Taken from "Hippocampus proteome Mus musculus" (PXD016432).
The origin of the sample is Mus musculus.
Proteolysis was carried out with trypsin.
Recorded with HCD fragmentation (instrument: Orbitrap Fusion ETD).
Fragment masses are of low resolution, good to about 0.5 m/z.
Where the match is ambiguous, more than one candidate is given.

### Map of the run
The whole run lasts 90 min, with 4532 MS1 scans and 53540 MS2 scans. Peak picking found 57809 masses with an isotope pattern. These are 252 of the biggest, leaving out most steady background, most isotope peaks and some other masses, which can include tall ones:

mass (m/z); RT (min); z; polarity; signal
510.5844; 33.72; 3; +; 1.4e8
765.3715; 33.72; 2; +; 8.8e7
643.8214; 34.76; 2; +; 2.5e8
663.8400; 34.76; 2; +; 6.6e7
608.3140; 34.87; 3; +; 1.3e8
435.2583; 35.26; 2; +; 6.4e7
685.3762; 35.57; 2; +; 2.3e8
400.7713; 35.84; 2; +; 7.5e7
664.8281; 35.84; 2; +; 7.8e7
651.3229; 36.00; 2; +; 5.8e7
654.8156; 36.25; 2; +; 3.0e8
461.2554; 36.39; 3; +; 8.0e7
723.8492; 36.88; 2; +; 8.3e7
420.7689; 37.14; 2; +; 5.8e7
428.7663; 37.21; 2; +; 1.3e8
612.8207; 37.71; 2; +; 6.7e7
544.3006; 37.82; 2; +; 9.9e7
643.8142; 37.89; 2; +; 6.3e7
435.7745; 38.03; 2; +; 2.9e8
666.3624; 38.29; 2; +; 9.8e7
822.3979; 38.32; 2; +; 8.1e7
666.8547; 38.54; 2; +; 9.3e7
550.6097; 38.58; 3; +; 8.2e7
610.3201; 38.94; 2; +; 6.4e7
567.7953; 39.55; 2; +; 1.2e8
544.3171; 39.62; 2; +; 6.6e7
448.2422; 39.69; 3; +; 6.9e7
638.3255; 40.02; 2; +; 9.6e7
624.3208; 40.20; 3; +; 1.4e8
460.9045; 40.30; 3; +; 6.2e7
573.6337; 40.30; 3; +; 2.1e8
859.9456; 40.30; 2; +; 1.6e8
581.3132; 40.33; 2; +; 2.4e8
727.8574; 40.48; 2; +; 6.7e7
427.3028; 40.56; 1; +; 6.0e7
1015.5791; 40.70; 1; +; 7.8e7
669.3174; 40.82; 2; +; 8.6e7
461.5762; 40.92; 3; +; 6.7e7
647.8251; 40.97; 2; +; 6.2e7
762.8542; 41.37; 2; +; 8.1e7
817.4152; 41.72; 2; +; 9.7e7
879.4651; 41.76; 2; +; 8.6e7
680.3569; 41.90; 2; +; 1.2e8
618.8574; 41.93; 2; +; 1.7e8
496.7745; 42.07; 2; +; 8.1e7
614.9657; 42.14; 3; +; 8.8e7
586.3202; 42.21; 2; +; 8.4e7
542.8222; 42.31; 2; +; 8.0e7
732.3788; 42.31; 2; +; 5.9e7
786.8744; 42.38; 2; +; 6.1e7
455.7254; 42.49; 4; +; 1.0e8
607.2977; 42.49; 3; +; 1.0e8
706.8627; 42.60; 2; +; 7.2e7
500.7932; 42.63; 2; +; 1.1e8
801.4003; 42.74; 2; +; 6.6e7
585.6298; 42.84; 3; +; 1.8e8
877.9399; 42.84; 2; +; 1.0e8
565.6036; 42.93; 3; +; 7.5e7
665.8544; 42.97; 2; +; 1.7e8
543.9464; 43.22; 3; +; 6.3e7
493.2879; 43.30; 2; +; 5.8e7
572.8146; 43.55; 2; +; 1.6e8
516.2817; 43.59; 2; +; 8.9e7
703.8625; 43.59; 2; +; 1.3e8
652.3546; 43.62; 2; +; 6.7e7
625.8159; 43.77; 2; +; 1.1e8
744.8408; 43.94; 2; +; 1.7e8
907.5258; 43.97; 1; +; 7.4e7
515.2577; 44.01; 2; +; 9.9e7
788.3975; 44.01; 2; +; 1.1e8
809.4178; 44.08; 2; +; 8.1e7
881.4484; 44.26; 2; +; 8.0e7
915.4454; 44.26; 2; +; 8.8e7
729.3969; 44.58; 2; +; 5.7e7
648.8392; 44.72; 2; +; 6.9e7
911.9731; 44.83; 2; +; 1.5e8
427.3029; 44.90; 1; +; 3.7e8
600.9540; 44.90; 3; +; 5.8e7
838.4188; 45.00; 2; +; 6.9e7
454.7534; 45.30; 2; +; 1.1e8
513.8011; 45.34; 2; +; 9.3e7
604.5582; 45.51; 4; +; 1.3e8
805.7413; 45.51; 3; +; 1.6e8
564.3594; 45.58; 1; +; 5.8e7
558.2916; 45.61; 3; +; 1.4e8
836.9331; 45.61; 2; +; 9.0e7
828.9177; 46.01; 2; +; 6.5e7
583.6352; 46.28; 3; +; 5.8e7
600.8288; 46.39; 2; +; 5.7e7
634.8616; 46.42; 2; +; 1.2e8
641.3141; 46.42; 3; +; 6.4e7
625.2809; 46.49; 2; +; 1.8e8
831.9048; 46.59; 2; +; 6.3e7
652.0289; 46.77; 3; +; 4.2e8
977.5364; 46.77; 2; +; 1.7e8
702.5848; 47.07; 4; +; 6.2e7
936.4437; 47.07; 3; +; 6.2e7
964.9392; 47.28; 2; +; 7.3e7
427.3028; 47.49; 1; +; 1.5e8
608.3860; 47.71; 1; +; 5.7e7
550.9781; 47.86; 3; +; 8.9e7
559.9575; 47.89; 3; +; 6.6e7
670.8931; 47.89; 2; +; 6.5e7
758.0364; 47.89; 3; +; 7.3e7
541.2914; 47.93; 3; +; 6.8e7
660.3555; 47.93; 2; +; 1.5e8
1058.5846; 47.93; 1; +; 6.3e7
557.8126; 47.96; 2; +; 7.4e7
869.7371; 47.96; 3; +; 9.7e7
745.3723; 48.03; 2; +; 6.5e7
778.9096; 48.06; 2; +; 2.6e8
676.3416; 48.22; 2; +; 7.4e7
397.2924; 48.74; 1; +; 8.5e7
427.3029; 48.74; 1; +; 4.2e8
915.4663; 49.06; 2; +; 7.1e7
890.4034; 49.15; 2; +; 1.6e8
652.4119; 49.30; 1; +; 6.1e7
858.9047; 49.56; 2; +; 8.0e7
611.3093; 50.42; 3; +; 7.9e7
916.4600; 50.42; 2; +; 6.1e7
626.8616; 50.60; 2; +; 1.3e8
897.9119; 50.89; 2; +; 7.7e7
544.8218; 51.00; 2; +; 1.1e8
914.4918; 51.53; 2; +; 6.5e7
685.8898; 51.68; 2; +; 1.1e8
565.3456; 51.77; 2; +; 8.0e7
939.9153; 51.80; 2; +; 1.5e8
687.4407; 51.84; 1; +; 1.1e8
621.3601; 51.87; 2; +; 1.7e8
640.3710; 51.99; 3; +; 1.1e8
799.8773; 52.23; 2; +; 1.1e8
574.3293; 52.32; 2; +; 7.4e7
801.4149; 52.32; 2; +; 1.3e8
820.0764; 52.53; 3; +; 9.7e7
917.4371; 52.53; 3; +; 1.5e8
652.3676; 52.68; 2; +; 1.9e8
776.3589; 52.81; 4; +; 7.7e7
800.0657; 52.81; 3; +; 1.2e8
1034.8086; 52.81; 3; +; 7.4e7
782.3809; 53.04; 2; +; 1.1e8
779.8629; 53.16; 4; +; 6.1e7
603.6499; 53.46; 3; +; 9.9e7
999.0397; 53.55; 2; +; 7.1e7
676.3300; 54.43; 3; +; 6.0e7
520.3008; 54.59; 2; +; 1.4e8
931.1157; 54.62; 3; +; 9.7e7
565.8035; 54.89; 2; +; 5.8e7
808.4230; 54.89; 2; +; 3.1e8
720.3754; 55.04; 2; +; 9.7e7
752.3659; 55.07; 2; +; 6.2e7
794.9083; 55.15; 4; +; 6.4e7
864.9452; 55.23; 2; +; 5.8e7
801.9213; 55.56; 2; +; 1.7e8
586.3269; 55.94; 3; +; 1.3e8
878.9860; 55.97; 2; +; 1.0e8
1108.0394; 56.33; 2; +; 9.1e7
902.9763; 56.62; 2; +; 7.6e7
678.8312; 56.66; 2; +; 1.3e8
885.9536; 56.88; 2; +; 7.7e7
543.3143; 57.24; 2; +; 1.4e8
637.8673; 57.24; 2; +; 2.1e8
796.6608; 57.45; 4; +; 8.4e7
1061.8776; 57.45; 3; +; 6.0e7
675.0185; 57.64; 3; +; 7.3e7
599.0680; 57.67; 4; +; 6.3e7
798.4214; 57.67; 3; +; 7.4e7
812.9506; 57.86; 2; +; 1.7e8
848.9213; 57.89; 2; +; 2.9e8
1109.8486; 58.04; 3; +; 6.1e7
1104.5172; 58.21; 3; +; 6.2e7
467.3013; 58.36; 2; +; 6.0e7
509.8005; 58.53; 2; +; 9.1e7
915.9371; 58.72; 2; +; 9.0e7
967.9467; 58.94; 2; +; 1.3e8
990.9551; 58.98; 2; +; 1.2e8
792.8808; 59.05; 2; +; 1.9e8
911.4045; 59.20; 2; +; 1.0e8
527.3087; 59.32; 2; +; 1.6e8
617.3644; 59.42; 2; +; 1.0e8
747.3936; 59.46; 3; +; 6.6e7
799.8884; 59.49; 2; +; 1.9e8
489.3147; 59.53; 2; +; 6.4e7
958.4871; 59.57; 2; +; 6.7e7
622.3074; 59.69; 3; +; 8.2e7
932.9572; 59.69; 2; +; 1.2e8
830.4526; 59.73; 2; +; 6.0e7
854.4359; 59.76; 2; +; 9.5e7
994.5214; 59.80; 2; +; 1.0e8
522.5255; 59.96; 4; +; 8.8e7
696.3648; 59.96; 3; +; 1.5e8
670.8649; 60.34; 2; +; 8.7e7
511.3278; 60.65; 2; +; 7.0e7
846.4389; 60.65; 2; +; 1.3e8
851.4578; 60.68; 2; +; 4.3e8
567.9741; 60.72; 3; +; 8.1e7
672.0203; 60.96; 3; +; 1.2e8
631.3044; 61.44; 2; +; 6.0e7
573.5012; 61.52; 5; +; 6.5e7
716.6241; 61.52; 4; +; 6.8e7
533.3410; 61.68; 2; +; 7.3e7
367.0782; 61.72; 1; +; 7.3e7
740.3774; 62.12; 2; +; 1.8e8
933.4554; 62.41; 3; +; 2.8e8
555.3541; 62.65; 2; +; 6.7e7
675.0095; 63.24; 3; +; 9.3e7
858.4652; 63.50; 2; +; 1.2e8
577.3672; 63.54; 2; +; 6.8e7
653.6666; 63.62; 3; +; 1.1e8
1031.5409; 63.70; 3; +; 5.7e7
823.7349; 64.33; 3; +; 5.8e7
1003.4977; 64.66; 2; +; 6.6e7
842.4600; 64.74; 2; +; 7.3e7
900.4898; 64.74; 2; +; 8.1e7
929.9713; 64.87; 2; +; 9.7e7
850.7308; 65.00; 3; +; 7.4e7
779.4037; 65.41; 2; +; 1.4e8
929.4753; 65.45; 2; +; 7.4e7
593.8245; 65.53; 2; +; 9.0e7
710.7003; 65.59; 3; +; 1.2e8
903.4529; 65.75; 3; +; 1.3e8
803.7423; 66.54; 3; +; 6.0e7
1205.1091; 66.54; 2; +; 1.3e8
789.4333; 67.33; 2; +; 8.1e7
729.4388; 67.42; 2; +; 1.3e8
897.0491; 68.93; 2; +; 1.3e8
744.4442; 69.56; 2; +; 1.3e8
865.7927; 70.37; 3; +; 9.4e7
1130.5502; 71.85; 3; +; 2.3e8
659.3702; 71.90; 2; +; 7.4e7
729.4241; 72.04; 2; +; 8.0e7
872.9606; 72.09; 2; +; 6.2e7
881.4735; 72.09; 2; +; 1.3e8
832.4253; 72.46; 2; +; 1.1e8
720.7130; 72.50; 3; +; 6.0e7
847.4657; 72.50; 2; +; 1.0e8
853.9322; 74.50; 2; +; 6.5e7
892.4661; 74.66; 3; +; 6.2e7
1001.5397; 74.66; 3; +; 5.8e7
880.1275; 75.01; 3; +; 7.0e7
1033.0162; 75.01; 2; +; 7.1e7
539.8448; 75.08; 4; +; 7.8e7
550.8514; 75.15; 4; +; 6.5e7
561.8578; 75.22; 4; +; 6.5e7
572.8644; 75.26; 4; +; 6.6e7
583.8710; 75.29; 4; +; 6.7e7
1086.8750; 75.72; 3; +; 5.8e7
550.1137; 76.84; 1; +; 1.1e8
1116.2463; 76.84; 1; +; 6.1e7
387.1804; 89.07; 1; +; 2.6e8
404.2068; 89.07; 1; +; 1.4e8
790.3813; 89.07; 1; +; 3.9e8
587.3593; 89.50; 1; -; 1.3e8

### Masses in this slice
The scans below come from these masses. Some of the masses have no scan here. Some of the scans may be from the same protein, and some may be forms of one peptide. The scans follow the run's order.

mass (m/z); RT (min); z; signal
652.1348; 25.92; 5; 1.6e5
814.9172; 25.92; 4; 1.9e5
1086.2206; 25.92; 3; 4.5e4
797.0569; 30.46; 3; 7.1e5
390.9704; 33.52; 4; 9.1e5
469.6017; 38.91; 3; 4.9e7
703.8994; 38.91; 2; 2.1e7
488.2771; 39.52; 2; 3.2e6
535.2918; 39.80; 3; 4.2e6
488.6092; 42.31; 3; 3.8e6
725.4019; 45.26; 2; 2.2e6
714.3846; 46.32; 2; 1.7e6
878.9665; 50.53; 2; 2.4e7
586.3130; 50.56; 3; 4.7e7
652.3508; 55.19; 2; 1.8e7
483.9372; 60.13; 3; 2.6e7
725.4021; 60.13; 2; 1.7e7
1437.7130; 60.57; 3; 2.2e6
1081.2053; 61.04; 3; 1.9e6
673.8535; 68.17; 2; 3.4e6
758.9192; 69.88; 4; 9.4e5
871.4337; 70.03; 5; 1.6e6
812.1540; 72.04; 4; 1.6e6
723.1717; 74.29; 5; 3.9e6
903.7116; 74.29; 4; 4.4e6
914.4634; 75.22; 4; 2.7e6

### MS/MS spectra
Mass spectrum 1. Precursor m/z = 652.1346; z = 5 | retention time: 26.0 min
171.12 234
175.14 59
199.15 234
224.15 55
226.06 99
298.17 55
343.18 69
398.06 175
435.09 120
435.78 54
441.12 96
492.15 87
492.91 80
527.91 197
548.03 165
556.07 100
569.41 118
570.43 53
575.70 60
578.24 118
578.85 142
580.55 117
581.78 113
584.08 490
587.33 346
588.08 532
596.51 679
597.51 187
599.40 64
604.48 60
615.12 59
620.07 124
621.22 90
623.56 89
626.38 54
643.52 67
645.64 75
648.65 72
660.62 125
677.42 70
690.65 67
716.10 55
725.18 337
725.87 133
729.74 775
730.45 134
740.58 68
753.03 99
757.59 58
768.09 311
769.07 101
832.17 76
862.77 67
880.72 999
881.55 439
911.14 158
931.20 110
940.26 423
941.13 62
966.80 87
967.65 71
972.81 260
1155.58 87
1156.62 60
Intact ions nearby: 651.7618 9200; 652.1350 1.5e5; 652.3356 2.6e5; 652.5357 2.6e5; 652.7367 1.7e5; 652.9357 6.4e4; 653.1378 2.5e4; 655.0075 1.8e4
Annotated peaks: [(175.14, "y(1)"), (224.15, "b(3)-18"), (343.18, "b(4)"), (548.03, "y(9)^2"), (584.08, "b(7)"), (587.33, "y(15)^3"), (596.51, "y(10)^2"), (599.40, "b(13)^2"), (648.65, "p-18^5"), (660.62, "y(11)^2"), (768.09, "y(13)^2"), (832.17, "y(14)^2"), (880.72, "y(15)^2"), (911.14, "y(25)^3"), (931.20, "y(16)^2"), (940.26, "y(26)^3"), (966.80, "y(17)^2")]
What it could be:
1. GSPTPSGTRPTTGQATPQSQQPPKPPEQSRR 99%
Protein: Protein piccolo (Pclo, Q9QYX7)

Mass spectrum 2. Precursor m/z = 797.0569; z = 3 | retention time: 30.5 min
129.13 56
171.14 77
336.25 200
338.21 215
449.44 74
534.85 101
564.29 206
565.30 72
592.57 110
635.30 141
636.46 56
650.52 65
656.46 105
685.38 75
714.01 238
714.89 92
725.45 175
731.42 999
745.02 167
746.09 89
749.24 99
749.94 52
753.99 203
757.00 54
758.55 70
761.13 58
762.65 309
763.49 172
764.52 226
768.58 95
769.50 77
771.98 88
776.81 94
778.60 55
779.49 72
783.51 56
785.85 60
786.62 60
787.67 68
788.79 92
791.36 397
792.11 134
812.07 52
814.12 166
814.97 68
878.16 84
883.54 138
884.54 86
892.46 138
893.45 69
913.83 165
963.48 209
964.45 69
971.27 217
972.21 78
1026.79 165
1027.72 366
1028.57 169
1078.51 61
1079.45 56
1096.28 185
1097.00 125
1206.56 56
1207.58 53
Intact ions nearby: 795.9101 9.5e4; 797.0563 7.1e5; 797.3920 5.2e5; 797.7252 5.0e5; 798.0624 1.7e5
Annotated peaks: [(171.14, "a(2)"), (336.25, "b(3)"), (338.21, "y(2)"), (449.44, "b(4)"), (534.85, "b(9)^2"), (564.29, "y(4)"), (565.30, "y(4) isotope"), (592.57, "b(10)^2"), (635.30, "y(5)"), (636.46, "y(5) isotope"), (656.46, "b(11)^2"), (714.01, "b(12)^2"), (725.45, "y(12)^2"), (731.42, "y(18)^3"), (745.02, "y(13)-18^2"), (749.24, "b(13)^2"), (753.99, "y(13)^2"), (768.58, "b(6)"), (791.36, "p-18^3"), (814.12, "b(14)^2"), (878.16, "b(15)^2"), (883.54, "b(7)"), (884.54, "b(7) isotope"), (892.46, "y(7)"), (893.45, "y(7) isotope"), (913.83, "b(16)^2"), (963.48, "y(8)"), (964.45, "y(8) isotope"), (971.27, "y(16)^2"), (1026.79, "b(18)^2"), (1027.72, "y(17)^2"), (1078.51, "y(9)"), (1096.28, "y(18)^2"), (1206.56, "y(10)"), (1207.58, "y(10) isotope")]
What it could be:
1. VVHLYRN(deam)GKDQDAEQAPEYR 98%
Protein: Myelin-oligodendrocyte glycoprotein (Mog, Q61885)

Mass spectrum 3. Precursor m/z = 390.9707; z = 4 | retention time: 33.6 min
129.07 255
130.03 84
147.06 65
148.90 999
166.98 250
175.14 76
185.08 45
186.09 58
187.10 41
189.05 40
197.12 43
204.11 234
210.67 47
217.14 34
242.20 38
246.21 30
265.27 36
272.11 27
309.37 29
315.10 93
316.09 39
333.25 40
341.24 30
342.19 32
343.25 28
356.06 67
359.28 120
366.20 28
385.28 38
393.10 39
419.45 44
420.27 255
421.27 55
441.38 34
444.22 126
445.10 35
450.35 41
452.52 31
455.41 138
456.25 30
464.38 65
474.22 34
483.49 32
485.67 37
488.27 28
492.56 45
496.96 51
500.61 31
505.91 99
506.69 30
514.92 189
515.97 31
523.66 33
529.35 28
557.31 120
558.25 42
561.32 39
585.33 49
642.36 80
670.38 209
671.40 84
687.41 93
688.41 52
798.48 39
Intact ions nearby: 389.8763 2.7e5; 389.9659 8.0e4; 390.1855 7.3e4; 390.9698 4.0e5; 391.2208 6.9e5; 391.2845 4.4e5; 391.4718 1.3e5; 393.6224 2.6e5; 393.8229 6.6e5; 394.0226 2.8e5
Annotated peaks: [(129.07, "y(1)-18"), (147.06, "y(1)"), (197.12, "b(2)-17"), (204.11, "y(2)"), (315.10, "b(3)"), (333.25, "y(3)"), (420.27, "y(4)"), (421.27, "y(4) isotope"), (444.22, "b(4)"), (445.10, "b(4) isotope"), (455.41, "b(8)-18^2"), (505.91, "b(9)-18^2"), (514.92, "b(9)^2"), (557.31, "b(5)"), (558.25, "b(5) isotope"), (642.36, "a(6)"), (670.38, "b(6)"), (671.40, "b(6) isotope"), (798.48, "b(7)")]
What it could be:
1. GRTELLKETISEGK 99%
Protein: Myelin-oligodendrocyte glycoprotein (Mog, Q61885)

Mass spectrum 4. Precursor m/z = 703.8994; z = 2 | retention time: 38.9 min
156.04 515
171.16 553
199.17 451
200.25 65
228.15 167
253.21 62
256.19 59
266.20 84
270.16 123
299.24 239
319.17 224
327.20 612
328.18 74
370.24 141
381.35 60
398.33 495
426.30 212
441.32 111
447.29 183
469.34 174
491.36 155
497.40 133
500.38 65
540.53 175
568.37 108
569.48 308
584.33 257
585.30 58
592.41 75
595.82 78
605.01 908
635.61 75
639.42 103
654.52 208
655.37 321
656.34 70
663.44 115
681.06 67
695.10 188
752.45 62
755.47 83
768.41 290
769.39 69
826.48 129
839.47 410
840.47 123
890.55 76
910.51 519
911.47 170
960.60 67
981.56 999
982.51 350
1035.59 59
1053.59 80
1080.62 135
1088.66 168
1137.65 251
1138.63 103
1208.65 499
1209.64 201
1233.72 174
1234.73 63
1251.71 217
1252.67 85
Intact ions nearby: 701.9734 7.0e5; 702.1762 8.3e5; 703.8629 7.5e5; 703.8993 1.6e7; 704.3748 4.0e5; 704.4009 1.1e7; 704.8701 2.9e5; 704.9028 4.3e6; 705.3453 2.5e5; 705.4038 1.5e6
Annotated peaks: [(156.04, "y(1)"), (171.16, "a(2)"), (199.17, "b(2)"), (253.21, "b(3)-17"), (270.16, "b(3)"), (299.24, "a(4)"), (319.17, "y(2)"), (327.20, "b(4)"), (398.33, "a(5)"), (426.30, "b(5)"), (447.29, "y(3)"), (469.34, "a(6)"), (491.36, "y(9)^2"), (497.40, "b(6)"), (568.37, "b(7)"), (569.48, "y(11)^2"), (584.33, "y(4)"), (585.30, "y(4) isotope"), (605.01, "y(12)^2"), (639.42, "b(8)"), (654.52, "y(13)^2"), (655.37, "y(5)"), (656.34, "y(5) isotope"), (695.10, "p-18^2"), (752.45, "b(9)"), (768.41, "y(6)"), (769.39, "y(6) isotope"), (839.47, "y(7)"), (840.47, "y(7) isotope"), (910.51, "y(8)"), (911.47, "y(8) isotope"), (960.60, "b(11)"), (981.56, "y(9)"), (982.51, "y(9) isotope"), (1080.62, "y(10)"), (1088.66, "b(12)"), (1137.65, "y(11)"), (1138.63, "y(11) isotope"), (1208.65, "y(12)"), (1209.64, "y(12) isotope"), (1233.72, "b(13)-18"), (1251.71, "b(13)"), (1252.67, "b(13) isotope")]
What it could be:
1. VVAGVAAALAHKYH 99%
Protein: Beta-globin (Hbb-bs, A8DUK4)

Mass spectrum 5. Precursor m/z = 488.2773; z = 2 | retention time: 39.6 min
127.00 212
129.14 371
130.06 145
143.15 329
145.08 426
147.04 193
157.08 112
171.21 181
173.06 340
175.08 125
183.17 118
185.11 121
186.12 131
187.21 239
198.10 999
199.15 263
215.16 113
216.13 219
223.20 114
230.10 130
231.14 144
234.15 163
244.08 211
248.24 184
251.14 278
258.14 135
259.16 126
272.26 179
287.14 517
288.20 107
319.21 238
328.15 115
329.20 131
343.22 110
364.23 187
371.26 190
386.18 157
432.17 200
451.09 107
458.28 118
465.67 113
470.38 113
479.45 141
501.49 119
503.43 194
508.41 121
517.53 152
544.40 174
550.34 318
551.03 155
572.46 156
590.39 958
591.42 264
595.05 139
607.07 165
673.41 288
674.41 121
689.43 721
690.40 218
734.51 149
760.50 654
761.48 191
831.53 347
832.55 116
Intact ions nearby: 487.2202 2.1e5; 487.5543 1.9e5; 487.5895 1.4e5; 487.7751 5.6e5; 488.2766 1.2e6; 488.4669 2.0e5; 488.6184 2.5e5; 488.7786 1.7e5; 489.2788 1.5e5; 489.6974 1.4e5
Annotated peaks: [(129.14, "y(1)-18"), (145.08, "b(1)"), (147.04, "y(1)"), (198.10, "b(2)-18"), (216.13, "b(2)"), (231.14, "y(2)-17"), (248.24, "y(2)"), (287.14, "b(3)"), (319.21, "y(3)"), (386.18, "b(4)"), (432.17, "y(4)"), (479.45, "p-18^2"), (503.43, "y(5)"), (590.39, "y(6)"), (591.42, "y(6) isotope"), (689.43, "y(7)"), (690.40, "y(7) isotope"), (760.50, "y(8)"), (761.48, "y(8) isotope"), (831.53, "y(9)"), (832.55, "y(9) isotope")]
What it could be:
1. (carb)-TAAVSAIATK 90%
Protein: Ketimine reductase mu-crystallin (Crym, O54983)

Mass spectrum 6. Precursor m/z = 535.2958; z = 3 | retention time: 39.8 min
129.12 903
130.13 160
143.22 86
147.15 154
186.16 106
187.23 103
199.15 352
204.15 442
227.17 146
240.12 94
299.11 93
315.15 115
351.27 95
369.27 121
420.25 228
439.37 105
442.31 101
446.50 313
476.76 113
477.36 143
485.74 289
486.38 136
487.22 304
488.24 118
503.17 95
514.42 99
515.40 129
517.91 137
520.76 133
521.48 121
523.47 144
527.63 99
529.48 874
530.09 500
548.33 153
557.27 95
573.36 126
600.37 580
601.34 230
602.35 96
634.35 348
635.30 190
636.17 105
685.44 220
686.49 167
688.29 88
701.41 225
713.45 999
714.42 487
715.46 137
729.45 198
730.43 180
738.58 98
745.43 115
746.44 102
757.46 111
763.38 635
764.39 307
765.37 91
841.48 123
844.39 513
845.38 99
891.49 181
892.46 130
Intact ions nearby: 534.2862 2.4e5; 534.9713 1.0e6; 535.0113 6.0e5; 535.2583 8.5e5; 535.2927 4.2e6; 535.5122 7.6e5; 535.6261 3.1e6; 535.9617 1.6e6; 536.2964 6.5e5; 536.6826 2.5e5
Annotated peaks: [(129.12, "y(1)-18 or b(2)^2"), (147.15, "y(1)"), (186.16, "y(2)-18"), (204.15, "y(2)"), (240.12, "b(2)-17"), (315.15, "y(3)-18"), (420.25, "y(4)"), (446.50, "y(8)^2"), (485.74, "b(8)^2"), (487.22, "b(4)"), (488.24, "b(4) isotope"), (529.48, "p-18^3"), (600.37, "b(5)"), (601.34, "b(5) isotope"), (634.35, "y(6)"), (635.30, "y(6) isotope"), (685.44, "a(6)"), (713.45, "b(6)"), (714.42, "b(6) isotope"), (729.45, "b(13)^2"), (763.38, "y(7)"), (764.39, "y(7) isotope"), (841.48, "b(7)"), (891.49, "y(8)"), (892.46, "y(8) isotope")]
What it could be:
1. (carb)-GRTELLKETISEGK 35%
Protein: Myelin-oligodendrocyte glycoprotein (Mog, Q61885), if the peptide is right

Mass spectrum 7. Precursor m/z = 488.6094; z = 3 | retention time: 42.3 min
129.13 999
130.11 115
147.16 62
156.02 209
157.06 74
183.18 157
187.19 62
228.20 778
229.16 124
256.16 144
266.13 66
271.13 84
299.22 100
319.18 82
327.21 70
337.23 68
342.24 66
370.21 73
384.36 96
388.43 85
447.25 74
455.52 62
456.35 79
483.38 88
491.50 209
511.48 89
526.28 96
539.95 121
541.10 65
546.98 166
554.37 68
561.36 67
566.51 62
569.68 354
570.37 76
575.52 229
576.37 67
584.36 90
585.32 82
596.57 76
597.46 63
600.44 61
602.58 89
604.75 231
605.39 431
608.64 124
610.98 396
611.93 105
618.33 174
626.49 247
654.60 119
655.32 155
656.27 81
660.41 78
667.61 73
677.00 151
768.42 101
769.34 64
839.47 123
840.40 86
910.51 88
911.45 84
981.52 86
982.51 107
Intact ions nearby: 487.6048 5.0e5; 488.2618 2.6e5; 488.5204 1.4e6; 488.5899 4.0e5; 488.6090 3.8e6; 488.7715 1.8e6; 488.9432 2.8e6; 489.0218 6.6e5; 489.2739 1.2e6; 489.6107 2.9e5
Compared with scan 4, this peptide measures about 57.02 Da heavier. Recurring here: that scan's y(6), y(7), y(8), y(9), y(9)^2, y(11)^2, y(12)^2 and y(13)^2. Shifted by that mass: that scan's b(2) to 256.16, b(3) to 327.21, b(4) to 384.36, b(5) to 483.38, b(6) to 554.37.
Annotated peaks: [(129.13, "a(1)"), (156.02, "y(1)"), (228.20, "a(2)"), (256.16, "b(2)"), (299.22, "a(3)"), (319.18, "y(2)"), (327.21, "b(3)"), (384.36, "b(4)"), (447.25, "y(3)"), (483.38, "b(5)"), (491.50, "y(9)^2"), (526.28, "a(6)"), (554.37, "b(6)"), (569.68, "y(11)^2"), (584.36, "y(4)"), (604.75, "y(12)^2"), (654.60, "y(13)^2"), (655.32, "y(5)"), (656.27, "y(5) isotope"), (768.42, "y(6)"), (769.34, "y(6) isotope"), (839.47, "y(7)"), (840.40, "y(7) isotope"), (910.51, "y(8)"), (981.52, "y(9)")]
What it could be:
1. (cam)-VVAGVAAALAHKYH 85%
Protein: Beta-globin (Hbb-bs, A8DUK4)

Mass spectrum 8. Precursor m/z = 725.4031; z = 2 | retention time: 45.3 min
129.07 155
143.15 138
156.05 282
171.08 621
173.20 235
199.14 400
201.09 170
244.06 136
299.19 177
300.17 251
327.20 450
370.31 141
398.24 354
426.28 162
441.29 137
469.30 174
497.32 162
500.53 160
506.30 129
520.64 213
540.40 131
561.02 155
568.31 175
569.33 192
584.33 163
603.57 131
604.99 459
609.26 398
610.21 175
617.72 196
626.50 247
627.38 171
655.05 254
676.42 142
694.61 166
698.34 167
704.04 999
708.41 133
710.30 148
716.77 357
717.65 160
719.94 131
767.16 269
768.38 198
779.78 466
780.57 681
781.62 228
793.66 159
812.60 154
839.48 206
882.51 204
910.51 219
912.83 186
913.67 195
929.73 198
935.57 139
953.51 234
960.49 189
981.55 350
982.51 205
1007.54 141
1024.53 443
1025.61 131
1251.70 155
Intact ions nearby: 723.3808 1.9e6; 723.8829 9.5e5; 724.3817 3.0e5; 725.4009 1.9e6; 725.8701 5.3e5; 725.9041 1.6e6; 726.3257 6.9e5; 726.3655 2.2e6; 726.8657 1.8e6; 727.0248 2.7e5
Compared with scan 4, the neutral mass is about 43.01 Da heavier. Shared peaks include scan 4's b(2), b(4), b(5), b(6), b(7), b(11) and y(1). Moved by the same mass: that scan's y(5) to 698.34, y(7) to 882.51, y(8) to 953.51, y(9) to 1024.53, y(12) to 1251.70.
Annotated peaks: [(156.05, "y(1)"), (171.08, "a(2)"), (199.14, "b(2)"), (299.19, "a(4)"), (327.20, "b(4)"), (398.24, "a(5)"), (426.28, "b(5)"), (469.30, "a(6)"), (497.32, "b(6)"), (568.31, "b(7)"), (609.26, "y(4)-18"), (610.21, "y(4)-18 isotope"), (626.50, "y(12)^2"), (698.34, "y(5)"), (716.77, "p-18^2"), (882.51, "y(7)"), (953.51, "y(8)"), (960.49, "b(11)"), (1007.54, "y(9)-17"), (1024.53, "y(9)"), (1025.61, "y(9) isotope"), (1251.70, "y(12)")]
What it could be:
1. VVAGVAAALAHK(carb)YH 90%
Protein: Beta-globin (Hbb-bs, A8DUK4)

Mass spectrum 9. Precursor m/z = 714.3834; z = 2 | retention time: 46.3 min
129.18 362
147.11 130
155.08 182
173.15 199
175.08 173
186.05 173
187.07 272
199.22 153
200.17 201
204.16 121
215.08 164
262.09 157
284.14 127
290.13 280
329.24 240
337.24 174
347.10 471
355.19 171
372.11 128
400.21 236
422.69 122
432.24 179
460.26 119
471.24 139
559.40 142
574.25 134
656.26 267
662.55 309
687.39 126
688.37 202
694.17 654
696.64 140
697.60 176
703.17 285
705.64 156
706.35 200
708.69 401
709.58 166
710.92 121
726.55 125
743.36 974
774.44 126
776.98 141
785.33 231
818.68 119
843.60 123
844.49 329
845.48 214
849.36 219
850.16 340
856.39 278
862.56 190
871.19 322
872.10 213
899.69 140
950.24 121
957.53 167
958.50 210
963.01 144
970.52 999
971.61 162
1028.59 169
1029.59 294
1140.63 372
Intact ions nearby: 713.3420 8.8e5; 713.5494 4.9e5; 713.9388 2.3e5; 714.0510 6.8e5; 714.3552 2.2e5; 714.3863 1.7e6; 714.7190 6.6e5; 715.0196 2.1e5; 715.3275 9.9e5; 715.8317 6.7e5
Annotated peaks: [(175.08, "y(1)"), (215.08, "y(2)-17"), (329.24, "y(3) or b(3)"), (705.64, "p-18^2"), (743.36, "y(7)"), (856.39, "y(8)")]
What it could be:
1. KISGGELQSAQPGR 90%
Protein: Uncharacterized protein (Q8BRQ4)

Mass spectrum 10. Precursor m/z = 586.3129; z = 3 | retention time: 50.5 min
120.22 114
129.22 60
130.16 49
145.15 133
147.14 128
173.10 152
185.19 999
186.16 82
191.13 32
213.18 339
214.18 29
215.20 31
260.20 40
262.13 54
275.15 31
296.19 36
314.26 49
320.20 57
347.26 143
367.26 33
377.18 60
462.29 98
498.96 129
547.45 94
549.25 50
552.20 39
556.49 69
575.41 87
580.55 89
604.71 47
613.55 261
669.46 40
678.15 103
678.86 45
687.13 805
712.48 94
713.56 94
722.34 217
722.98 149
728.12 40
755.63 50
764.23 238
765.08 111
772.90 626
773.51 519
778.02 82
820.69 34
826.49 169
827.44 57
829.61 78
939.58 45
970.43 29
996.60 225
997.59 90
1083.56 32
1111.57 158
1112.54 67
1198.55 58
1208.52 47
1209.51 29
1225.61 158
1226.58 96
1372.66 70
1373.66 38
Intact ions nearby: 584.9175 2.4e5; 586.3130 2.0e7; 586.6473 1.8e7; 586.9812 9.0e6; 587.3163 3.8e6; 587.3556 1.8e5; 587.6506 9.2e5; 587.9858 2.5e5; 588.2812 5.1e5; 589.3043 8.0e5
Annotated peaks: [(120.22, "Imm-F"), (129.22, "y(1)-18"), (147.14, "y(1)"), (185.19, "a(2)"), (213.18, "b(2)"), (260.20, "y(2)"), (296.19, "b(3)-18"), (314.26, "b(3)"), (347.26, "y(3)"), (367.26, "b(4)-18"), (462.29, "y(4)"), (498.96, "y(9)^2"), (547.45, "y(10)-18^2 or y(15)-18^3"), (556.49, "y(10)^2"), (575.41, "y(5)"), (580.55, "p-18^3"), (613.55, "y(11)^2"), (687.13, "y(12)^2"), (712.48, "y(6)"), (713.56, "y(13)-18^2"), (722.34, "y(13)^2"), (772.90, "y(14)^2"), (826.49, "y(7)"), (827.44, "y(7) isotope"), (829.61, "y(15)^2"), (939.58, "y(8)"), (996.60, "y(9)"), (997.59, "y(9) isotope"), (1111.57, "y(10)"), (1112.54, "y(10) isotope"), (1225.61, "y(11)"), (1226.58, "y(11) isotope"), (1372.66, "y(12)"), (1373.66, "y(12) isotope")]
What it could be:
1. VITAFNDGLNHLDSLK 99%
Protein: Beta-globin (Hbb-bs, A8DUK4)

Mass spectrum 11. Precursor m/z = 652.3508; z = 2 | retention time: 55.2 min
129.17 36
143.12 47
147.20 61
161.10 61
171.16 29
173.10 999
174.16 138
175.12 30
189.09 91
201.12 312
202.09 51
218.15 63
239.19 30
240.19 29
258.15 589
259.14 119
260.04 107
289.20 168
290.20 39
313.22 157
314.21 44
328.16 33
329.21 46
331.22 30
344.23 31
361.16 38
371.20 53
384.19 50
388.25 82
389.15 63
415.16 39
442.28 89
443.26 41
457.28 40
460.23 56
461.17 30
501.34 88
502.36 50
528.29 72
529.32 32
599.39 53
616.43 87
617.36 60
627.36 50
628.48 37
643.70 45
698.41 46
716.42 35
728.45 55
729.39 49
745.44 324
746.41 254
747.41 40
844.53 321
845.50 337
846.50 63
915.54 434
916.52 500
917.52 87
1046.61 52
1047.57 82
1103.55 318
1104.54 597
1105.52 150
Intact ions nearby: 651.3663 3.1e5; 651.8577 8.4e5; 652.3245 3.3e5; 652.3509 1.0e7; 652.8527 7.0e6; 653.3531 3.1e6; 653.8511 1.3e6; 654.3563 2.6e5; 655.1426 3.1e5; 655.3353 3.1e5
Annotated peaks: [(129.17, "y(1)-18"), (147.20, "y(1)"), (173.10, "a(2)"), (201.12, "b(2)"), (218.15, "y(2)"), (258.15, "b(3)"), (289.20, "y(3)"), (361.16, "a(4)"), (388.25, "y(4)"), (389.15, "b(4)"), (442.28, "b(5)-18"), (460.23, "b(5)"), (501.34, "y(5)"), (599.39, "y(6)-17"), (616.43, "y(6)"), (728.45, "y(7)-17"), (745.44, "y(7)"), (844.53, "y(8)"), (915.54, "y(9)"), (916.52, "b(9)"), (917.52, "b(9) isotope"), (1046.61, "y(10)"), (1103.55, "y(11)")]
What it could be:
1. SLGMAVEDLVAAK 99%
Protein: Ketimine reductase mu-crystallin (Crym, O54983)

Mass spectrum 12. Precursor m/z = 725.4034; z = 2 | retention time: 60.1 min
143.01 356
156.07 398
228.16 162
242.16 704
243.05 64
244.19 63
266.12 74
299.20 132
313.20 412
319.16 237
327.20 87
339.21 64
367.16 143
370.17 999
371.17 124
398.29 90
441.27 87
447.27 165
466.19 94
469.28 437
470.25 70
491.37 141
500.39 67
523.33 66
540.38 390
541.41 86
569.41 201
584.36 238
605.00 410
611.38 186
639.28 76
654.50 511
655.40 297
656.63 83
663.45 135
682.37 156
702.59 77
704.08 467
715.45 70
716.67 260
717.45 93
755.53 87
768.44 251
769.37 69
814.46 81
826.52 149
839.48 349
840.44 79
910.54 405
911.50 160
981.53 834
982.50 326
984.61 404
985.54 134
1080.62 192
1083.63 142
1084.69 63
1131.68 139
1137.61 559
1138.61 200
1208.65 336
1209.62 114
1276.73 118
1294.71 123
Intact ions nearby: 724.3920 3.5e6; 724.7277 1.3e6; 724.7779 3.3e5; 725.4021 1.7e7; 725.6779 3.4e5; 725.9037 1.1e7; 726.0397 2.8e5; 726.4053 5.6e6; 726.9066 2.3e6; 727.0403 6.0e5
Relative to scan 7, the neutral mass is about 14.01 Da lighter. Recurring here: scan 7's y(6), y(7), y(8), y(9), y(9)^2, y(11)^2, y(12)^2 and y(13)^2. Moved by the same mass: scan 7's b(2) to 242.16, b(3) to 313.20, b(4) to 370.17, b(5) to 469.28, b(6) to 540.38.
Annotated peaks: [(143.01, "b(1)"), (156.07, "y(1)"), (242.16, "b(2)"), (313.20, "b(3)"), (319.16, "y(2)"), (370.17, "b(4)"), (371.17, "b(4) isotope"), (441.27, "a(5)"), (447.27, "y(3)"), (469.28, "b(5)"), (470.25, "b(5) isotope"), (491.37, "y(9)^2"), (523.33, "b(6)-17"), (540.38, "b(6)"), (541.41, "b(6) isotope"), (569.41, "y(11)^2"), (584.36, "y(4)"), (605.00, "y(12)^2"), (611.38, "b(7)"), (654.50, "y(13)^2"), (682.37, "b(8)"), (716.67, "p-18^2"), (768.44, "y(6)"), (769.37, "y(6) isotope"), (839.48, "y(7)"), (840.44, "y(7) isotope"), (910.54, "y(8)"), (911.50, "y(8) isotope"), (981.53, "y(9)"), (982.50, "y(9) isotope"), (1080.62, "y(10)"), (1131.68, "b(12)"), (1137.61, "y(11)"), (1138.61, "y(11) isotope"), (1208.65, "y(12)"), (1209.62, "y(12) isotope"), (1276.73, "b(13)-18"), (1294.71, "b(13)")]
What it could be:
1. (carb)-VVAGVAAALAHKYH 90%
Protein: Beta-globin (Hbb-bs, A8DUK4)

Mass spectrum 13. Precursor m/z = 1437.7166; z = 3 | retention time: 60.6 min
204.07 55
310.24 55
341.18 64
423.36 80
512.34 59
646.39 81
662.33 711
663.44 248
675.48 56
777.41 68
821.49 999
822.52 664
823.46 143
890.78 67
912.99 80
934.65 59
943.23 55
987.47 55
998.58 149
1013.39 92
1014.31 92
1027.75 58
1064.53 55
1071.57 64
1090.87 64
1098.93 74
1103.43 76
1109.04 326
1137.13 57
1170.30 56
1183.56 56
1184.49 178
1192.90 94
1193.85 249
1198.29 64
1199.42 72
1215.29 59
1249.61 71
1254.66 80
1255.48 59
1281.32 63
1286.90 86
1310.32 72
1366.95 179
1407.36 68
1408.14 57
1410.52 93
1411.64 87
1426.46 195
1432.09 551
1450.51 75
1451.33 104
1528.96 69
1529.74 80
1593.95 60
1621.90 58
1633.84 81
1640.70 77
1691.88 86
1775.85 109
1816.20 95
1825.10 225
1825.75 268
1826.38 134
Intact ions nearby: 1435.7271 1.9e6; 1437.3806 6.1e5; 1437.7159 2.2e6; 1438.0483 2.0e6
Annotated peaks: [(646.39, "b(6)"), (662.33, "y(5)"), (663.44, "y(5) isotope"), (777.41, "y(6)"), (998.58, "y(16)^2"), (1013.39, "y(8)"), (1192.90, "b(23)-18^2 or b(23)-17^2"), (1254.66, "y(10)"), (1255.48, "y(10) isotope"), (1286.90, "y(22)^2"), (1366.95, "y(36)^3"), (1407.36, "y(24)^2"), (1410.52, "b(13)"), (1411.64, "b(13) isotope"), (1450.51, "y(25)^2"), (1528.96, "b(28)^2"), (1529.74, "y(12)"), (1775.85, "y(31)^2"), (1816.20, "b(33)-18^2 or b(33)-17^2"), (1825.10, "b(33)^2")]
What it could be:
1. VITAFNDGLNHLDSLKGTFASLSELHC(cam)DKLHVDPENFR isolated at M+1 55%
2. VITAFNDGLN(deam)HLDSLKGTFASLSELHC(cam)DKLHVDPENFR 30%
Protein: Beta-globin (Hbb-bs, A8DUK4)

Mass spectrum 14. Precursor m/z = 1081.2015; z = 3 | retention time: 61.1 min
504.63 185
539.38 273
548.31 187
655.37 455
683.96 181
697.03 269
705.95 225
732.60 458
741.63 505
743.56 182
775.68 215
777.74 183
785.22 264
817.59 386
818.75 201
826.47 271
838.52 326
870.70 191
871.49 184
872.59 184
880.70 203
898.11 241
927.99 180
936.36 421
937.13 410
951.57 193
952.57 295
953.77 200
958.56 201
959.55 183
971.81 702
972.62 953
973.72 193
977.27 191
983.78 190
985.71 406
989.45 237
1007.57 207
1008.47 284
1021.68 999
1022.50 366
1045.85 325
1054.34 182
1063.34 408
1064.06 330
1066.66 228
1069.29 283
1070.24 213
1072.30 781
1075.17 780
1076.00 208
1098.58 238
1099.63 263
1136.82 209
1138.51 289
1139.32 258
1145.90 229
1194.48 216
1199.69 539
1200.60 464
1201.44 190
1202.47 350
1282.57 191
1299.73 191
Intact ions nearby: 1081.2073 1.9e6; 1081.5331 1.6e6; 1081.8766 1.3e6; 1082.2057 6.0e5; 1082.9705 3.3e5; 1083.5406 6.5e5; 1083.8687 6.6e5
Annotated peaks: [(548.31, "b(9)^2"), (655.37, "b(11)^2"), (705.95, "b(12)^2"), (741.63, "b(13)^2"), (743.56, "y(13)^2 or b(6)"), (785.22, "b(14)^2 or y(22)-18^3"), (936.36, "b(17)^2"), (952.57, "y(8)"), (953.77, "y(8) isotope"), (971.81, "b(18)^2"), (1008.47, "b(8)"), (1021.68, "b(19)^2"), (1072.30, "b(20)^2"), (1075.17, "p-18^3"), (1099.63, "y(9)"), (1145.90, "b(21)^2"), (1194.48, "b(10)"), (1202.47, "b(22)^2"), (1299.73, "y(11)")]
What it could be:
1. SRQELEQHSVDTASTSDAVTFITYVQ(deam)SLK 20%
2. SRQELEQHSVDTASTSDAVTFITYVQSLK isolated at M+1 5%
Protein: Cytoplasmic dynein 1 heavy chain 1 (Dync1h1, Q9JHU4), if the peptide is right

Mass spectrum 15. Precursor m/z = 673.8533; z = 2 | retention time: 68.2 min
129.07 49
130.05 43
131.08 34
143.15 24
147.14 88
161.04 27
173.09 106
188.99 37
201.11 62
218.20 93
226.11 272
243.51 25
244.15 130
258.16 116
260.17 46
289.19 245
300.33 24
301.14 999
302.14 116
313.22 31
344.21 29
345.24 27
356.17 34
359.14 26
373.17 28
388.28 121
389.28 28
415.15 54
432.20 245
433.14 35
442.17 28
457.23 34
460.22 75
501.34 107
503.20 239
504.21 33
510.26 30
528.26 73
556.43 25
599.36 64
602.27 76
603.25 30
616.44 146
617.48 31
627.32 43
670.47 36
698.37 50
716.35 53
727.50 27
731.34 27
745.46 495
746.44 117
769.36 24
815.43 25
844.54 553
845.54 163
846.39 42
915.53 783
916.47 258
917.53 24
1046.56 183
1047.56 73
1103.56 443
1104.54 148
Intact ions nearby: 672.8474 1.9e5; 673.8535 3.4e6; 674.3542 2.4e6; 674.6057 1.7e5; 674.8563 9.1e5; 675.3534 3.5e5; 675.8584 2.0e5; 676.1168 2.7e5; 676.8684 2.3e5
Relative to scan 11, this peptide measures about 43.00 Da heavier. The peaks in common include that scan's y(4), y(5), y(6), y(7), y(8), y(9), y(10) and y(11). Shifted by that mass: that scan's b(2) to 244.15, b(3) to 301.14, b(4) to 432.20, b(5) to 503.20.
Annotated peaks: [(129.07, "y(1)-18"), (131.08, "b(1)"), (147.14, "y(1)"), (201.11, "y(2)-17"), (218.20, "y(2)"), (226.11, "b(2)-18"), (244.15, "b(2)"), (289.19, "y(3)"), (301.14, "b(3)"), (373.17, "y(7)^2"), (388.28, "y(4)"), (389.28, "y(4) isotope"), (432.20, "b(4)"), (433.14, "b(4) isotope"), (501.34, "y(5)"), (503.20, "b(5)"), (504.21, "b(5) isotope"), (599.36, "y(6)-17"), (602.27, "b(6)"), (603.25, "b(6) isotope"), (616.44, "y(6)"), (617.48, "y(6) isotope"), (727.50, "y(7)-18"), (731.34, "b(7)"), (745.46, "y(7)"), (746.44, "y(7) isotope"), (844.54, "y(8)"), (845.54, "y(8) isotope"), (846.39, "b(8)"), (915.53, "y(9)"), (916.47, "y(9) isotope"), (1046.56, "y(10)"), (1047.56, "y(10) isotope"), (1103.56, "y(11)"), (1104.54, "y(11) isotope")]
What it could be:
1. (carb)-SLGMAVEDLVAAK 90%
Protein: Ketimine reductase mu-crystallin (Crym, O54983)

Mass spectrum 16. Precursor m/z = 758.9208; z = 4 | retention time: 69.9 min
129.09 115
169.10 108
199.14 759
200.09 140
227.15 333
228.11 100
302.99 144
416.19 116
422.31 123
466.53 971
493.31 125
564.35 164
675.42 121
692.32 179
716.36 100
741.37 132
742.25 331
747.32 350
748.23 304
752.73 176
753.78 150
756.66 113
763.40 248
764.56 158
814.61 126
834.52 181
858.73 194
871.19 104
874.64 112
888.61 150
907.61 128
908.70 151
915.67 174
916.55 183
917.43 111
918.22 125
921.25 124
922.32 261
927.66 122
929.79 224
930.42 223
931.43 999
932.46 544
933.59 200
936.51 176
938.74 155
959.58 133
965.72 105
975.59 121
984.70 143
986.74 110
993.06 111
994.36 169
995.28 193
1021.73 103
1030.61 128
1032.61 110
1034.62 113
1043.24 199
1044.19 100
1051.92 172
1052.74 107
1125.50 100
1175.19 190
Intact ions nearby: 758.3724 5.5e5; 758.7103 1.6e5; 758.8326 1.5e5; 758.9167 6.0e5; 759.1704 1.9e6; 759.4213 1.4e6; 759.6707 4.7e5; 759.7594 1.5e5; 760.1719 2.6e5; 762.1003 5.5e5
Annotated peaks: [(129.09, "y(1)-18"), (199.14, "a(2)"), (227.15, "b(2)"), (422.31, "y(3)"), (466.53, "y(9)^2"), (493.31, "y(4)"), (564.35, "y(5)"), (692.32, "y(6)"), (741.37, "b(7)"), (763.40, "y(7)"), (764.56, "y(7) isotope"), (834.52, "y(8)"), (927.66, "b(17)^2"), (931.43, "y(9)"), (932.46, "y(9) isotope"), (936.51, "b(9)-17 or y(26)^3"), (1032.61, "y(10)")]
What it could be:
1. LLGNMIVIVLGHHLGK(carb)DFTPAAQAAFQK 30%
Protein: Beta-globin (Hbb-bs, A8DUK4), if the peptide is right

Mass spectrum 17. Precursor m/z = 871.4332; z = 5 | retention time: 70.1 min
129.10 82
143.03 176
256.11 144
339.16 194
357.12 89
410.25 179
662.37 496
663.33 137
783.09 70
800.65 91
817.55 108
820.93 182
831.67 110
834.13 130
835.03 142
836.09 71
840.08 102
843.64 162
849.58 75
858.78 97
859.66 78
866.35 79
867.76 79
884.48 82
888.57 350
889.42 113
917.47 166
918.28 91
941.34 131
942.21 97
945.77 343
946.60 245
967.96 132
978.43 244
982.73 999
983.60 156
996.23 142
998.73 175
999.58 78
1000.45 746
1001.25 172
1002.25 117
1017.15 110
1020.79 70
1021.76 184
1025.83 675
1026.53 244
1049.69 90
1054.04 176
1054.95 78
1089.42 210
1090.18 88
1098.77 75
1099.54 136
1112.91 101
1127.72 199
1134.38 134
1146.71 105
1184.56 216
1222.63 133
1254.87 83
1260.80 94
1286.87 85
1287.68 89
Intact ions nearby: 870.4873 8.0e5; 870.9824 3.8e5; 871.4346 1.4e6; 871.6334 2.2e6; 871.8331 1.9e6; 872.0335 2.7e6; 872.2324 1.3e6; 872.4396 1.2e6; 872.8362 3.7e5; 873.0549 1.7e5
Annotated peaks: [(143.03, "b(1)"), (256.11, "b(2)"), (339.16, "b(3)-18"), (357.12, "b(3)"), (410.25, "b(4)-18"), (662.37, "y(5)"), (663.33, "y(5) isotope"), (834.13, "y(13)^2"), (867.76, "p-18^5"), (998.73, "y(16)^2"), (1089.42, "y(28)^3"), (1098.77, "y(18)^2"), (1134.38, "y(19)^2"), (1286.87, "y(22)^2"), (1287.68, "b(24)^2")]
What it could be:
1. (carb)-VITAFNDGLNHLDSLKGTFASLSELHC(cam)DKLHVDPENFR 35%
Protein: Beta-globin (Hbb-bs, A8DUK4), if the peptide is right

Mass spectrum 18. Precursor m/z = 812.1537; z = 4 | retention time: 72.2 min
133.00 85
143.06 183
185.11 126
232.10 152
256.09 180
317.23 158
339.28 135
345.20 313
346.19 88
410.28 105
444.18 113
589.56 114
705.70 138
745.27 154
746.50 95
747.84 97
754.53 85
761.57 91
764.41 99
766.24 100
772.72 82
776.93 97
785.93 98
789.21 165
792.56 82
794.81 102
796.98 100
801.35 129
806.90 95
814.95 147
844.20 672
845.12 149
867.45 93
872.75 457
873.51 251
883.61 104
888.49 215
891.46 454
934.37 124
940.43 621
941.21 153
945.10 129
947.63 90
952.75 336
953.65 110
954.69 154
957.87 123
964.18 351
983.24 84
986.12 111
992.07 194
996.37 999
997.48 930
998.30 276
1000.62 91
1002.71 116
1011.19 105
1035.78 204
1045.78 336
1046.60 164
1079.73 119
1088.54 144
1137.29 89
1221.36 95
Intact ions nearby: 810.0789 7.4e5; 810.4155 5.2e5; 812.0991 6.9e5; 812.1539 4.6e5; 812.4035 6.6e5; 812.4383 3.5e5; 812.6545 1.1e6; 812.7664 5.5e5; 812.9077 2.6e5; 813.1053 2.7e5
Annotated peaks: [(143.06, "b(1)"), (256.09, "b(2)"), (339.28, "b(3)-18"), (345.20, "b(6)^2"), (410.28, "b(4)-18"), (796.98, "y(14)^2"), (801.35, "y(6)"), (814.95, "y(22)^3"), (888.49, "y(7)"), (891.46, "b(16)^2 or y(24)^3"), (940.43, "y(25)^3"), (954.69, "y(17)^2"), (964.18, "y(26)^3"), (1011.19, "y(18)^2"), (1079.73, "y(19)^2 or b(20)^2"), (1088.54, "y(9) or b(10)")]
What it could be:
1. (carb)-VITAFNDGLNHLDSLKGTFASLSELHC(cam)DK 30%
Protein: Beta-globin (Hbb-bs, A8DUK4), if the peptide is right

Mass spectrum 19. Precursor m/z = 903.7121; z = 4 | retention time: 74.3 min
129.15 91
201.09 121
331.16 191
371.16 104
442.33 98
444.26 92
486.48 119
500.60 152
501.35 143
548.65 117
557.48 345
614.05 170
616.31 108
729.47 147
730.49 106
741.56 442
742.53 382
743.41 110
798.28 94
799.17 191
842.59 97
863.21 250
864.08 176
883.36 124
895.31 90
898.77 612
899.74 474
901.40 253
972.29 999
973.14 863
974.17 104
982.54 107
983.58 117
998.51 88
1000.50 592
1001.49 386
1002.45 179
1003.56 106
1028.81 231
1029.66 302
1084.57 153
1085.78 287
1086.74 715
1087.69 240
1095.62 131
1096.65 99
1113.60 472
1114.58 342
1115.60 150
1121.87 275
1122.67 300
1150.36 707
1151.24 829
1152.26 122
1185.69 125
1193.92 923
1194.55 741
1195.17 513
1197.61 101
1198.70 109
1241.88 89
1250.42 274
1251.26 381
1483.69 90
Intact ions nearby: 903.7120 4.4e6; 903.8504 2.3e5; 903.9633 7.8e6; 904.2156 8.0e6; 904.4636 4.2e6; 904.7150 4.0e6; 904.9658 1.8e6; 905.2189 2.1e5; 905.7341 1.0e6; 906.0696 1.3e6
Annotated peaks: [(129.15, "y(1)-18"), (201.09, "b(2)"), (371.16, "y(6)^2"), (557.48, "b(11)^2"), (614.05, "b(12)^2"), (729.47, "b(7)"), (741.56, "y(6)"), (863.21, "y(16)^2"), (883.36, "b(9)-18"), (898.77, "y(17)^2"), (901.40, "b(9)"), (972.29, "y(18)^2"), (982.54, "b(10)-18"), (1000.50, "b(10)"), (1001.49, "b(10) isotope"), (1028.81, "y(19)^2"), (1084.57, "y(10)"), (1095.62, "b(11)-18"), (1096.65, "b(11)-18 isotope"), (1113.60, "b(11)"), (1114.58, "b(11) isotope"), (1121.87, "y(21)^2"), (1150.36, "y(22)^2"), (1193.92, "y(23)^2"), (1197.61, "y(11)"), (1198.70, "a(12)"), (1250.42, "y(24)^2")]
What it could be:
1. EAALKESGDVLLSGADIFAELGEVISGAKPAHC(cam)EK 99%
Protein: Ketimine reductase mu-crystallin (Crym, O54983)

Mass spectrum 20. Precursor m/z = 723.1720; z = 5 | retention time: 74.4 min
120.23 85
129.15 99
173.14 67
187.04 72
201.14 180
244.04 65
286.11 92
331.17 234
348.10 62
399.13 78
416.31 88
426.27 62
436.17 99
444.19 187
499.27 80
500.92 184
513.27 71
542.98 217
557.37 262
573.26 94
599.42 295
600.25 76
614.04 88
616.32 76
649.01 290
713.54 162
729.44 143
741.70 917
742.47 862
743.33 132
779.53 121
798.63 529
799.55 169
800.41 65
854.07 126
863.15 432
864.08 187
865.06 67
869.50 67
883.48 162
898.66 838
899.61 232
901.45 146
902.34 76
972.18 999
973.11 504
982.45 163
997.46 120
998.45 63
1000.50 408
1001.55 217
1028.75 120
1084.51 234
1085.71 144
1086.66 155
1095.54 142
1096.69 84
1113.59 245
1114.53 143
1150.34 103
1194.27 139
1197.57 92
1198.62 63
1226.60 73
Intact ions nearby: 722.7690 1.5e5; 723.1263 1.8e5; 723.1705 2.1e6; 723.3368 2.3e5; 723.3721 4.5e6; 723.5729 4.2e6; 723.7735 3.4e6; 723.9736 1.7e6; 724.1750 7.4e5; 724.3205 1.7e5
Same neutral mass as scan 19, in a different charge state and at about the same time. Recurring here: scan 19's b(11)^2, b(12)^2, y(10), y(11), y(16)^2, y(17)^2, y(18)^2 and y(19)^2.
Annotated peaks: [(120.23, "Imm-F"), (129.15, "y(1)-18"), (173.14, "a(2)"), (201.14, "b(2)"), (244.04, "a(3)"), (436.17, "y(3)"), (499.27, "y(9)^2"), (500.92, "b(10)^2"), (513.27, "b(5)"), (542.98, "y(10)^2"), (557.37, "b(11)^2"), (573.26, "y(4)"), (599.42, "y(11)^2 or y(17)^3"), (614.04, "b(12)^2"), (713.54, "y(13)^2"), (729.44, "b(7)"), (798.63, "y(15)^2"), (863.15, "y(16)^2"), (869.50, "y(7)"), (883.48, "b(9)-18"), (898.66, "y(17)^2"), (901.45, "b(9)"), (902.34, "b(9) isotope"), (972.18, "y(18)^2"), (982.45, "b(10)-18"), (997.46, "y(9)"), (998.45, "y(9) isotope"), (1000.50, "b(10)"), (1001.55, "b(10) isotope"), (1028.75, "y(19)^2"), (1084.51, "y(10)"), (1095.54, "b(11)-18"), (1096.69, "b(11)-18 isotope"), (1113.59, "b(11)"), (1114.53, "b(11) isotope"), (1197.57, "y(11)"), (1198.62, "y(11) isotope"), (1226.60, "b(12)")]
What it could be:
1. EAALKESGDVLLSGADIFAELGEVISGAKPAHC(cam)EK 99%
Protein: Ketimine reductase mu-crystallin (Crym, O54983)

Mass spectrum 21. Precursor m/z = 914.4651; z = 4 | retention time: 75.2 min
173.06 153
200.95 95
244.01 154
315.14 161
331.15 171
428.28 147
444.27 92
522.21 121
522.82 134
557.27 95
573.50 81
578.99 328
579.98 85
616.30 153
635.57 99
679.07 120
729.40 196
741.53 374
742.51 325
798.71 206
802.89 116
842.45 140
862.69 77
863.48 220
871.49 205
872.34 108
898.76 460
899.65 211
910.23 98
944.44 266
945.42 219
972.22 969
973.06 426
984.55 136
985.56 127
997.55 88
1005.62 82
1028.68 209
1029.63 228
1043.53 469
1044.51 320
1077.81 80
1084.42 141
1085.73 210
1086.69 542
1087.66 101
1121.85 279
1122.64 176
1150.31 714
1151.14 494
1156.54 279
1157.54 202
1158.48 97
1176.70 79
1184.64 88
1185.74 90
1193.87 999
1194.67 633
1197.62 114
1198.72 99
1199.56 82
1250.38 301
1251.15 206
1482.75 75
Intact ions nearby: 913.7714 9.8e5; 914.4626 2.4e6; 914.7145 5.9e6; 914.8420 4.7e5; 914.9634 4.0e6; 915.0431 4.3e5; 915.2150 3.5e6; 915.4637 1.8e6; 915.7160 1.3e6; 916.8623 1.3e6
Relative to scan 20, the neutral mass is about 43.01 Da heavier. The peaks in common include scan 20's y(9), y(10), y(11), y(15)^2, y(16)^2, y(17)^2, y(18)^2 and y(19)^2. Moved by the same mass, divided by the ion's charge: that scan's b(2) to 244.01, b(9) to 944.44, b(10) to 1043.53, b(10)^2 to 522.21, b(11) to 1156.54.
Annotated peaks: [(173.06, "b(1)"), (244.01, "b(2)"), (315.14, "b(3)"), (428.28, "b(4)"), (522.21, "b(10)^2"), (573.50, "y(4)"), (578.99, "b(11)^2"), (635.57, "b(12)^2"), (679.07, "b(13)^2"), (741.53, "y(6)"), (798.71, "y(15)^2"), (862.69, "y(16)^2"), (898.76, "y(17)^2"), (910.23, "p-18^4"), (944.44, "b(9)"), (972.22, "y(18)^2"), (997.55, "y(9)"), (1028.68, "y(19)^2"), (1043.53, "b(10)"), (1044.51, "b(10) isotope"), (1084.42, "y(10)"), (1121.85, "y(21)^2"), (1150.31, "y(22)^2"), (1156.54, "b(11)"), (1157.54, "b(11) isotope"), (1184.64, "y(23)-18^2"), (1193.87, "y(23)^2"), (1197.62, "y(11)"), (1198.72, "y(11) isotope"), (1250.38, "y(24)^2"), (1482.75, "y(14)")]
What it could be:
1. (carb)-EAALKESGDVLLSGADIFAELGEVISGAKPAHC(cam)EK 85%
Protein: Ketimine reductase mu-crystallin (Crym, O54983)

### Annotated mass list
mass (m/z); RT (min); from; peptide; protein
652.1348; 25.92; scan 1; GSPTPSGTRPTTGQATPQSQQPPKPPEQSRR; Pclo
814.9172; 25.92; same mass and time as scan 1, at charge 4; GSPTPSGTRPTTGQATPQSQQPPKPPEQSRR; Pclo
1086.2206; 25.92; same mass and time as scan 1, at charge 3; GSPTPSGTRPTTGQATPQSQQPPKPPEQSRR; Pclo
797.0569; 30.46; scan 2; VVHLYRN(deam)GKDQDAEQAPEYR; Mog
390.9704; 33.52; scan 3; GRTELLKETISEGK; Mog
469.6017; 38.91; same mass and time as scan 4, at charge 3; VVAGVAAALAHKYH; Hbb-bs
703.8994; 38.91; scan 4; VVAGVAAALAHKYH; Hbb-bs
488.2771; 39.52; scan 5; (carb)-TAAVSAIATK; Crym
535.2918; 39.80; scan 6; (carb)-GRTELLKETISEGK (only a guess); Mog, if the peptide is right
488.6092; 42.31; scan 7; (cam)-VVAGVAAALAHKYH; Hbb-bs
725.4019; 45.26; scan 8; VVAGVAAALAHK(carb)YH; Hbb-bs
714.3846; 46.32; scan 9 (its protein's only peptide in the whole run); KISGGELQSAQPGR; Uncharacterized protein (Q8BRQ4) (rests on one peptide)
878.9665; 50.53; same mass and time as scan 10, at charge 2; VITAFNDGLNHLDSLK; Hbb-bs
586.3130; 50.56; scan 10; VITAFNDGLNHLDSLK; Hbb-bs
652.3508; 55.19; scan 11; SLGMAVEDLVAAK; Crym
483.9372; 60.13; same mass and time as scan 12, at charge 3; (carb)-VVAGVAAALAHKYH; Hbb-bs
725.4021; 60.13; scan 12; (carb)-VVAGVAAALAHKYH; Hbb-bs
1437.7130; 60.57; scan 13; VITAFNDGLNHLDSLKGTFASLSELHC(cam)DKLHVDPENFR isolated at M+1 (uncertain); Hbb-bs
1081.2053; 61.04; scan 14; SRQELEQHSVDTASTSDAVTFITYVQ(deam)SLK (only a guess); Dync1h1, if the peptide is right
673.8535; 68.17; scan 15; (carb)-SLGMAVEDLVAAK; Crym
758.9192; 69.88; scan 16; LLGNMIVIVLGHHLGK(carb)DFTPAAQAAFQK (only a guess); Hbb-bs, if the peptide is right
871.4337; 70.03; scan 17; (carb)-VITAFNDGLNHLDSLKGTFASLSELHC(cam)DKLHVDPENFR (only a guess); Hbb-bs, if the peptide is right
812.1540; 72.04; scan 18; (carb)-VITAFNDGLNHLDSLKGTFASLSELHC(cam)DK (only a guess); Hbb-bs, if the peptide is right
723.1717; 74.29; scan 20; EAALKESGDVLLSGADIFAELGEVISGAKPAHC(cam)EK; Crym
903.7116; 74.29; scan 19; EAALKESGDVLLSGADIFAELGEVISGAKPAHC(cam)EK; Crym
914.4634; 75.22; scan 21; (carb)-EAALKESGDVLLSGADIFAELGEVISGAKPAHC(cam)EK; Crym

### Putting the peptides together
- Scans 2 and 3: 2 peptides of Myelin-oligodendrocyte glycoprotein (Mog, Q61885). These scans cover residues 75-108 of its 246 residues. Scan 6 may belong here too.
- Scans 4, 7, 8, 10, 12 and 13: 3 peptides of Beta-globin (Hbb-bs, A8DUK4). These scans cover residues 68-105 and 134-147 of its 147 residues. Scans 16, 17 and 18 may belong here too.
- Scans 5, 11, 15, 19, 20 and 21: 3 peptides of Ketimine reductase mu-crystallin (Crym, O54983). These scans cover residues 119-128, 251-285 and 291-303 of its 313 residues.